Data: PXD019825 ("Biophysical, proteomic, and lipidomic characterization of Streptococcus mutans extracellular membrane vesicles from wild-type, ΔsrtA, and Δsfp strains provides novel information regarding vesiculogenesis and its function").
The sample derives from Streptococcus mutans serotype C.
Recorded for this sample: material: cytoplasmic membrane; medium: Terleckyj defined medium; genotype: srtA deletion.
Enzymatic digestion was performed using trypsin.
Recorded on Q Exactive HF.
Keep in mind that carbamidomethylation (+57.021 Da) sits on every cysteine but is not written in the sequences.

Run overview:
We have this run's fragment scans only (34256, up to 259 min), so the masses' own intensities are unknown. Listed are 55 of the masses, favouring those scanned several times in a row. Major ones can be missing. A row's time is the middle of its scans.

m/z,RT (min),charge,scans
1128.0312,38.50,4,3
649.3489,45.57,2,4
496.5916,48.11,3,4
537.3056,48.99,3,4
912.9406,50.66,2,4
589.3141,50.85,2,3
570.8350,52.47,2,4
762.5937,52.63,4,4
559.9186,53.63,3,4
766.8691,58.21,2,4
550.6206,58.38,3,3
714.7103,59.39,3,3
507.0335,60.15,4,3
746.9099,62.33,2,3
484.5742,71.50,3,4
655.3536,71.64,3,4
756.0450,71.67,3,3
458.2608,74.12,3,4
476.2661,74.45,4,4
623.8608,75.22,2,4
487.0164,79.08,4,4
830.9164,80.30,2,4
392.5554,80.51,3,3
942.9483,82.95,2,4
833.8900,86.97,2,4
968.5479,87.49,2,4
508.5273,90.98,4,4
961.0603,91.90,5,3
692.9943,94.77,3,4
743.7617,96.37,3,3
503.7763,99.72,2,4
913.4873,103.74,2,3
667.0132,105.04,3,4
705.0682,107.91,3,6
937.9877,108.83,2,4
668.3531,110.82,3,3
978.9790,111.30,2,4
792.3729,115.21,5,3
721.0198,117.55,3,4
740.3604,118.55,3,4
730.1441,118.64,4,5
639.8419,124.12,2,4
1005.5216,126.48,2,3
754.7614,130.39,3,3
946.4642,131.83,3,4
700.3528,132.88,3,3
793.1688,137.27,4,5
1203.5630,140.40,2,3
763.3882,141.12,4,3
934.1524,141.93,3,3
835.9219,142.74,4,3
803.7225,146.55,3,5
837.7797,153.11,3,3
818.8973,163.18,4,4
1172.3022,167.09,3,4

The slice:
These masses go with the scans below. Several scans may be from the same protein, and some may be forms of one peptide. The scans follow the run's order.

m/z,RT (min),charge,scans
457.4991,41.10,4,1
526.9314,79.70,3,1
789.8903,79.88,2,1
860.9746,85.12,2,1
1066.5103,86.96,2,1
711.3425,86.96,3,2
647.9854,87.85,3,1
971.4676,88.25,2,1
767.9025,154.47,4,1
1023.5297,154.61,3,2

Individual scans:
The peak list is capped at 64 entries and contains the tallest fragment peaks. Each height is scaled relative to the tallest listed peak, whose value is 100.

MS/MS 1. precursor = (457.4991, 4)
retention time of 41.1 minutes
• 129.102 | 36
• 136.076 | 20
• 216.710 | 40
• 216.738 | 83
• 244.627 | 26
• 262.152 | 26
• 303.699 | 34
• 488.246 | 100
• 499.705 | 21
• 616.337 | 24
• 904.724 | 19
Peaks accounted for:
ion	m/z
y2	262.152
y4	488.246
y4++	244.627
y5	616.337
imm Y	136.076
ID: INQYIDHTLLKPESR
Reliability: weak, 60%
Close rivals: something else - weak, 40%

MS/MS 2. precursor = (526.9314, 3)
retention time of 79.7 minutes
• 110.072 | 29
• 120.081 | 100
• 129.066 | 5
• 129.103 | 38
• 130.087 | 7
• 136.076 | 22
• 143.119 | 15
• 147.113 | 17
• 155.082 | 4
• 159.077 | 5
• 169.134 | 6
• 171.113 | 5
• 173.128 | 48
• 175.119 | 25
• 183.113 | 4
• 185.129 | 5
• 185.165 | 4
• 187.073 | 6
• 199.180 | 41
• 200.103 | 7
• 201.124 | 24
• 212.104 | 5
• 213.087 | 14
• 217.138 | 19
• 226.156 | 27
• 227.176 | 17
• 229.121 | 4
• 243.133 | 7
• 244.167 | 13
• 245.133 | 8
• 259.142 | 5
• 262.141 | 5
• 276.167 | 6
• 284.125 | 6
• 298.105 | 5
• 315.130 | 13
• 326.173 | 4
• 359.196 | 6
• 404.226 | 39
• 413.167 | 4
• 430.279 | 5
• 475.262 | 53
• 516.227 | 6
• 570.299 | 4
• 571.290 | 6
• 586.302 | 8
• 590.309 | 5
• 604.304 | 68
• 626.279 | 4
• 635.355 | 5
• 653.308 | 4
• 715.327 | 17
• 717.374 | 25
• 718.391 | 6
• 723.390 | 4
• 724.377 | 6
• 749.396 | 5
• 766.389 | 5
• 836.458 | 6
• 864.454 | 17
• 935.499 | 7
Peaks accounted for:
ion	m/z
y1	175.119
y2	276.167
y4	404.226
y5	475.262
y6	604.304
y7++	359.196
y8	864.454
y9	935.499
b2	201.124
b5	516.227
b7	715.327
y2-NH3	259.142
y6-H2O	586.302
b2-H2O	183.113
b6-H2O	626.279
a2	173.128
int. AG	129.066
int. DA-CO	159.077
int. DA	187.073
int. AQ	200.103
int. LE	243.133
int. DAQ	315.130
imm F	120.081
ID: SLEDAQAFIEAGATR
Reliability: very strong, 99%
Close rivals: none found

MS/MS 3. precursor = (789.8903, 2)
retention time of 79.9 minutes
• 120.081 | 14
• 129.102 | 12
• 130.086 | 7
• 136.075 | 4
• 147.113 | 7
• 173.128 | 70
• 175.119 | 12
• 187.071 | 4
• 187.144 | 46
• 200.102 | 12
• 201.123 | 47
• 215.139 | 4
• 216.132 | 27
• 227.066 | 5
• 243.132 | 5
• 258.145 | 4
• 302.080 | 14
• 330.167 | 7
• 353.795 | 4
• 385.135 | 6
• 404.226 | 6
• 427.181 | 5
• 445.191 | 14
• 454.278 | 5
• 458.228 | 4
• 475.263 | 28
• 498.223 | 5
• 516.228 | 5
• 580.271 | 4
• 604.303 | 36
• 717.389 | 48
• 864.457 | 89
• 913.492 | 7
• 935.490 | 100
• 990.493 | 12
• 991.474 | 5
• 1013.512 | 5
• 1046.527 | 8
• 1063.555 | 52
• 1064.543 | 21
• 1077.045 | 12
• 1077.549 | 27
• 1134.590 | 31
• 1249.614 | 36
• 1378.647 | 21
Same neutral mass as scan 2, in a different charge state and at about the same time. Shared peaks include scan 2's b2, b5, y1, y4, y5, y6, y8 and y9.
Peaks accounted for:
ion	m/z
y1	175.119
y4	404.226
y5	475.263
y6	604.303
y7	717.389
y8	864.457
y9	935.490
y10	1063.555
y11	1134.590
y12	1249.614
y13	1378.647
b2	201.123
b3	330.167
b4	445.191
b5	516.228
y5-NH3	458.228
y10-NH3	1046.527
b4-H2O	427.181
b5-H2O	498.223
a2	173.128
int. DA	187.071
int. AQ	200.102
int. LE-CO	215.139
int. LE	243.132
imm F	120.081
ID: SLEDAQAFIEAGATR
Reliability: very strong, 99%
Close rivals: none found

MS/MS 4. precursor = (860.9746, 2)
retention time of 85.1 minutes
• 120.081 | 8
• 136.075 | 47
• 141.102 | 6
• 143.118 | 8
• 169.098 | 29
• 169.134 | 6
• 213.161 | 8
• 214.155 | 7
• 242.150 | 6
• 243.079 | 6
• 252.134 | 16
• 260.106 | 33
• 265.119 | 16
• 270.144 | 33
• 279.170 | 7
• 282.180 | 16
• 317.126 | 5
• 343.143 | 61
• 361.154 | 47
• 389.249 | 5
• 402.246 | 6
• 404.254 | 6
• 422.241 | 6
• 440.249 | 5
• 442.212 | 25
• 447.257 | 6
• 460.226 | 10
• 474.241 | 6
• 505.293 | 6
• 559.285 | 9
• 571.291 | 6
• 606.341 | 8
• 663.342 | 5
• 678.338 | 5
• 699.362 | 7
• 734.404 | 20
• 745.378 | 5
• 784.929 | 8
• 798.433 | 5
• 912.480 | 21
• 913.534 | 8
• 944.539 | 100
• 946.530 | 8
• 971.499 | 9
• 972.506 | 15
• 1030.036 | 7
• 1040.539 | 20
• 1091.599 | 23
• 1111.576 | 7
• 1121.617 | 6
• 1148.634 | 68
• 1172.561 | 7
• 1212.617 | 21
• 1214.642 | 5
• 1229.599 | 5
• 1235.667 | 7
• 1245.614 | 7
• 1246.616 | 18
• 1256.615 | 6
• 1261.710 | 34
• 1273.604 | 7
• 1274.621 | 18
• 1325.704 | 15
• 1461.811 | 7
Peaks accounted for:
ion	m/z
y4	404.254
y5	505.293
y6	606.341
y8	734.404
y10	944.539
y11	1091.599
y12	1148.634
y13	1261.710
y15	1461.811
b2	260.106
b3	361.154
b4	460.226
b3-H2O	343.143
b4-H2O	442.212
int. VI	213.161
int. LGA	242.150
int. PLGAT	440.249
int. CTVI	474.241
imm F	120.081
ID: VCTVIGFPLGATTSAVK
Reliability: strong, 90%
Close rivals: none found

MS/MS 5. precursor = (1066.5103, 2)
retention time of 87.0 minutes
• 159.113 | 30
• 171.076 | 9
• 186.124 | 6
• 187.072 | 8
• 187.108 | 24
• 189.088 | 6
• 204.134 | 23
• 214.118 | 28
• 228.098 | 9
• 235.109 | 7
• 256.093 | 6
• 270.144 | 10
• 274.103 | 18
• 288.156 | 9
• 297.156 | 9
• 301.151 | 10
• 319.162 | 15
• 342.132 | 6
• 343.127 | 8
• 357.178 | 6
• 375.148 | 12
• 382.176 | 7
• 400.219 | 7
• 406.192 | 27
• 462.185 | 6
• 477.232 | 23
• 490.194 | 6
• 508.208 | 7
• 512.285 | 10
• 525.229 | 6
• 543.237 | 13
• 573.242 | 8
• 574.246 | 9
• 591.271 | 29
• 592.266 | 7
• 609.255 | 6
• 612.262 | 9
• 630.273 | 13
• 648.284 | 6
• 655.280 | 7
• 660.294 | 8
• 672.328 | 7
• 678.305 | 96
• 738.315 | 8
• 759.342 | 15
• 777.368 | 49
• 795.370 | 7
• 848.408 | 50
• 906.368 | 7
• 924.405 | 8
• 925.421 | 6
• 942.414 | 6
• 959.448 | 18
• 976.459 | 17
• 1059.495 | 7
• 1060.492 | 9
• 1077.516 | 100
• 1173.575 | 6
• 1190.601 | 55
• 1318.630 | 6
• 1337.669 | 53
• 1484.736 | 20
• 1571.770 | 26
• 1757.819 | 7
Peaks accounted for:
ion	m/z
y2	204.134
y3	319.162
y4	406.192
y5	477.232
y6	591.271
y7	678.305
y8	777.368
y9	848.408
y10	976.459
y11	1077.516
y12	1190.601
y13	1337.669
y14	1484.736
y15	1571.770
y17	1757.819
b2	187.108
b3	288.156
b7	648.284
b9	942.414
y2-H2O	186.124
y3-H2O	301.151
y6-NH3	574.246
y7-H2O	660.294
y10-NH3	959.448
y11-H2O	1059.495
y11-NH3	1060.492
y12-NH3	1173.575
b3-H2O	270.144
b4-H2O	357.178
b6-H2O	543.237
b7-H2O	630.273
b9-H2O	924.405
a2	159.113
int. TS-H2O	171.076
int. GE	187.072
int. TS	189.088
int. SF	235.109
int. SGE-H2O	256.093
int. SGE	274.103
int. TSGE	375.148
int. SFF	382.176
int. TQAV	400.219
ID: SVTSGESFFITQAVSNASDGK
Reliability: very strong, 99%
Close rivals: none found

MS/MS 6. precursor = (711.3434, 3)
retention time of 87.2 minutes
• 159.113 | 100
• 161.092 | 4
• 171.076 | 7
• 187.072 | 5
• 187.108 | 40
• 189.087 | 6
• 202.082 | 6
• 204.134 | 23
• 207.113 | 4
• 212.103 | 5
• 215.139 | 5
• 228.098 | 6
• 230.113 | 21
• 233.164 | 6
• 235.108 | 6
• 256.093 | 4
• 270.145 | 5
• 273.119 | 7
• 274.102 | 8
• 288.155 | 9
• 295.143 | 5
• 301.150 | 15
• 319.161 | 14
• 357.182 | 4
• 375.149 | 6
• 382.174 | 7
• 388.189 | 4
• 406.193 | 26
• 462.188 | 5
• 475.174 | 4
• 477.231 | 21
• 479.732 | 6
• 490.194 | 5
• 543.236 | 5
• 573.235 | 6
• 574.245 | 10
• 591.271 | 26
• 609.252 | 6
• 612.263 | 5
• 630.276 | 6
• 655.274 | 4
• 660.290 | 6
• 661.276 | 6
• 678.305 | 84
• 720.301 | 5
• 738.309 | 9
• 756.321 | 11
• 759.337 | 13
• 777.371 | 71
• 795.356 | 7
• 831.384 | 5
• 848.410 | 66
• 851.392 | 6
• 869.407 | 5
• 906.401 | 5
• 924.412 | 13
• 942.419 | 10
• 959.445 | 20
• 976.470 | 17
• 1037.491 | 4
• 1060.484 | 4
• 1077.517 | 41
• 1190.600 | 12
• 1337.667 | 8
The same neutral mass as scan 5, at another charge and at about the same time. Shared peaks include that scan's y6, y7, y8, y9, y10, y11, y12 and y13.
Peaks accounted for:
ion	m/z
y2	204.134
y3	319.161
y4	406.193
y5	477.231
y6	591.271
y7	678.305
y8	777.371
y9	848.410
y10	976.470
y11	1077.517
y12	1190.600
y13	1337.667
b2	187.108
b3	288.155
b8	795.356
b9	942.419
y3-H2O	301.150
y5-H2O++	230.113
y6-NH3	574.245
y7-H2O	660.290
y7-NH3	661.276
y9-NH3	831.384
y10-NH3	959.445
y10-H2O++	479.732
y11-NH3	1060.484
b3-H2O	270.145
b6-H2O	543.236
b7-H2O	630.276
b9-H2O	924.412
b10-H2O	1037.491
a2	159.113
int. TS-CO	161.092
int. TS-H2O	171.076
int. GE	187.072
int. TS	189.087
int. SN	202.082
int. SF-CO	207.113
int. IT	215.139
int. SF	235.108
int. SGE-H2O	256.093
int. SNA	273.119
int. SGE	274.102
int. FF	295.143
int. TSGE	375.149
int. SFF	382.174
ID: SVTSGESFFITQAVSNASDGK
Reliability: very strong, 99%
Close rivals: none found

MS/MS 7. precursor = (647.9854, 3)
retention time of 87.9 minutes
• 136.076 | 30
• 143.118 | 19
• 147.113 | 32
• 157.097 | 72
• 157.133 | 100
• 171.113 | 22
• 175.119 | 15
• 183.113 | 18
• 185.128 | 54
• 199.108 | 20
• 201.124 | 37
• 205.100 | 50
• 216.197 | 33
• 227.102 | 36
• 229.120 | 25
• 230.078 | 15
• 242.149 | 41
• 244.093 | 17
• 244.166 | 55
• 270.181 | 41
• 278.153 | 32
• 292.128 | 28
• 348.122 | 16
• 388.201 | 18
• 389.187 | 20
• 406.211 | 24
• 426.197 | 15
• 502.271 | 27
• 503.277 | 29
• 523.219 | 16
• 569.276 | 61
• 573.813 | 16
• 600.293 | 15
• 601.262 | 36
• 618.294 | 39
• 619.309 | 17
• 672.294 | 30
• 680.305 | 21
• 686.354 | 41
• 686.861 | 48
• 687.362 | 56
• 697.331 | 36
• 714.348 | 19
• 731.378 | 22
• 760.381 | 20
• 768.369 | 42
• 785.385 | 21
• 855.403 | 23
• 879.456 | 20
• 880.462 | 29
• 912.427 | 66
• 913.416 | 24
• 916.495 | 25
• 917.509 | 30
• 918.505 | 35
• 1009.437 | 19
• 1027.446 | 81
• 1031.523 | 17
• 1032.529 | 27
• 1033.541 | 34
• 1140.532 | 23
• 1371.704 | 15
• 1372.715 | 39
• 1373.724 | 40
Peaks accounted for:
ion	m/z
y1	147.113
y2	278.153
y3	406.211
y4	569.276
y5	697.331
y6	768.369
y7	855.403
y8	912.427
y9	1027.446
y10	1140.532
b6	618.294
b7	731.378
y3-H2O	388.201
y3-NH3	389.187
y5-NH3	680.305
y9-H2O	1009.437
b6-NH3	601.262
b7-NH3	714.348
b8-NH3	785.385
int. DGA	244.093
imm Y	136.076
ID: LNDGAFLALDGSAQYQMK
Reliability: very strong, 98%
Close rivals: none found

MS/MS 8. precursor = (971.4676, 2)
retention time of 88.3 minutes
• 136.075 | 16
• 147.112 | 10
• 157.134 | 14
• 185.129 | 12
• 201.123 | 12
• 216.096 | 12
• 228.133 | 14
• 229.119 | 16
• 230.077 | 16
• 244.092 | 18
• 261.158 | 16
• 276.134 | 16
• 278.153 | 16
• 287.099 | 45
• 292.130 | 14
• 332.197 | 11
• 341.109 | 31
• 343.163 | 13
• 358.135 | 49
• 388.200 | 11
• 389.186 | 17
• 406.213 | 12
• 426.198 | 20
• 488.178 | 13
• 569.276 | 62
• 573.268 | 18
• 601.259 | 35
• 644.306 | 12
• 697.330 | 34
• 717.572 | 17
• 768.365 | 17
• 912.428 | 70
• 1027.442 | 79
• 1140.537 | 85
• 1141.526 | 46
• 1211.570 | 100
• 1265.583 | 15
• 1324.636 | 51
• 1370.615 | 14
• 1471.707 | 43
The same neutral mass as scan 7, at another charge and at about the same time. The peaks in common include that scan's y2, y3, y4, y5, y6, y8, y9 and y10.
Peaks accounted for:
ion	m/z
y1	147.112
y2	278.153
y3	406.213
y4	569.276
y5	697.330
y6	768.365
y8	912.428
y9	1027.442
y10	1140.537
y11	1211.570
y12	1324.636
y13	1471.707
b2	228.133
b3	343.163
y3-H2O	388.200
y3-NH3	389.186
b6-NH3	601.259
int. LA-CO	157.134
int. LA	185.129
int. LD-CO	201.123
int. GSA	216.096
int. LD	229.119
int. ND	230.077
int. DGA	244.092
int. FL	261.158
int. GAF	276.134
int. NDG	287.099
int. QY	292.130
int. AFL	332.197
int. NDGA	358.135
imm Y	136.075
ID: LNDGAFLALDGSAQYQMK
Reliability: very strong, 99%
Close rivals: none found

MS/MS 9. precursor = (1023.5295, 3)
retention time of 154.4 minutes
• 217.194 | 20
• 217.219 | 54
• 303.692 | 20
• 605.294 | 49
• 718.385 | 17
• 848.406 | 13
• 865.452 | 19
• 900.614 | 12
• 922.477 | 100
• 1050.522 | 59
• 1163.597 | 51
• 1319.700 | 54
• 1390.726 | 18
Peaks accounted for:
ion	m/z
y5	605.294
y6	718.385
y7	865.452
y8	922.477
y9	1050.522
y10	1163.597
y12	1319.700
y13	1390.726
b8	848.406
ID: GTGEIYVQSLNLQQFAGVLQGFITNTNR
Reliability: strong, 90%
Close rivals: none found

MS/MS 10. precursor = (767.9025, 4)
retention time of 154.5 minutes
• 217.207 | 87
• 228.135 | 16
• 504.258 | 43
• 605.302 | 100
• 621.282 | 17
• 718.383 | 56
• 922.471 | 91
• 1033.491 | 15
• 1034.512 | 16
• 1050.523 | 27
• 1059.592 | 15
Same neutral mass as scan 9, in a different charge state and at about the same time. The peaks in common include scan 9's y5, y6, y8 and y9.
Peaks accounted for:
ion	m/z
y4	504.258
y5	605.302
y6	718.383
y8	922.471
y9	1050.523
b6	621.282
y9-NH3	1033.491
int. VQ	228.135
ID: GTGEIYVQSLNLQQFAGVLQGFITNTNR
Reliability: weak, 60%
Close rivals: something else - weak, 40%

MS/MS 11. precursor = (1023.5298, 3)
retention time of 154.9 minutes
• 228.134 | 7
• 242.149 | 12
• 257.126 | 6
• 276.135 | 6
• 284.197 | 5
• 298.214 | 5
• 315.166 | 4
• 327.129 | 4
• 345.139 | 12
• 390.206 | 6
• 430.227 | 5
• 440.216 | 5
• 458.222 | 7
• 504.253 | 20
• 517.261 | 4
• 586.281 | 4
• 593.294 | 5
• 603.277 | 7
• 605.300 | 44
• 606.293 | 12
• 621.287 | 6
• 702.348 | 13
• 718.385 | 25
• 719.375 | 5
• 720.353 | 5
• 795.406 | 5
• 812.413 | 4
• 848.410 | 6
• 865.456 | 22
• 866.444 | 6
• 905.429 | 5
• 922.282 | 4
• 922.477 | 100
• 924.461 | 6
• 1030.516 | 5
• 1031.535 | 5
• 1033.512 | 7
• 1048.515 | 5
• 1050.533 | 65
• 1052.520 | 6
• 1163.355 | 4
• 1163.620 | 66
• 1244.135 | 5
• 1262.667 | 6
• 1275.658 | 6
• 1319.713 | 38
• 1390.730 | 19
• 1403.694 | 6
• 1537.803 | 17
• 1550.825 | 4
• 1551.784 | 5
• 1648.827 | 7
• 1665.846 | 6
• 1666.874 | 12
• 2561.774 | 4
The same precursor as scan 9. Recurring here: that scan's y5, y6, y7, y8, y9, y10, y12 and y13.
Peaks accounted for:
ion	m/z
y3	390.206
y4	504.253
y5	605.300
y6	718.385
y7	865.456
y8	922.477
y9	1050.533
y10	1163.620
y11	1262.667
y12	1319.713
y13	1390.730
y14	1537.803
y15	1665.846
b4	345.139
b5	458.222
b6	621.287
b7	720.353
b8	848.410
b10	1048.515
b12	1275.658
b13	1403.694
y9-NH3	1033.512
y9-NH3++	517.261
y15-NH3	1648.827
b4-H2O	327.129
b5-H2O	440.216
b6-H2O	603.277
b7-H2O	702.348
b10-H2O	1030.516
a5	430.227
a6	593.294
int. VQ	228.134
int. LQ	242.149
int. QQ	257.126
int. QF	276.135
int. VQS	315.166
ID: GTGEIYVQSLNLQQFAGVLQGFITNTNR
Reliability: very strong, 99%
Close rivals: none found

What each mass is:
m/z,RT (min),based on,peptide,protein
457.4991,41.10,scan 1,INQYIDHTLLKPESR (uncertain),"deoC, if the peptide is right"
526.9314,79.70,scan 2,SLEDAQAFIEAGATR,deoC
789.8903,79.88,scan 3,SLEDAQAFIEAGATR,deoC
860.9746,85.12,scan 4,VCTVIGFPLGATTSAVK,deoC
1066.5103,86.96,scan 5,SVTSGESFFITQAVSNASDGK,HTH DNA-binding protein (Q8DVY0)
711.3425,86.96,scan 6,SVTSGESFFITQAVSNASDGK,HTH DNA-binding protein (Q8DVY0)
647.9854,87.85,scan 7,LNDGAFLALDGSAQYQMK,HTH DNA-binding protein (Q8DVY0)
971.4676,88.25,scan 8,LNDGAFLALDGSAQYQMK,HTH DNA-binding protein (Q8DVY0)
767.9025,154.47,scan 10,GTGEIYVQSLNLQQFAGVLQGFITNTNR (uncertain),"HTH DNA-binding protein (Q8DVY0), if the peptide is right"
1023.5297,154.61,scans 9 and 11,GTGEIYVQSLNLQQFAGVLQGFITNTNR,HTH DNA-binding protein (Q8DVY0)

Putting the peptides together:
- Scans 2, 3 and 4: 2 peptides of Deoxyribose-phosphate aldolase (deoC, Q8DU34). These scans cover residues 57-73 and 187-201 of its 220 residues. Scan 1 may belong here too.
- Scans 5, 6, 7, 8, 9 and 11: 3 peptides of HTH DNA-binding protein (SMU_329, Q8DVY0). These scans cover residues 66-86, 109-126 and 210-237 of its 237 residues. Scan 10 may belong here too.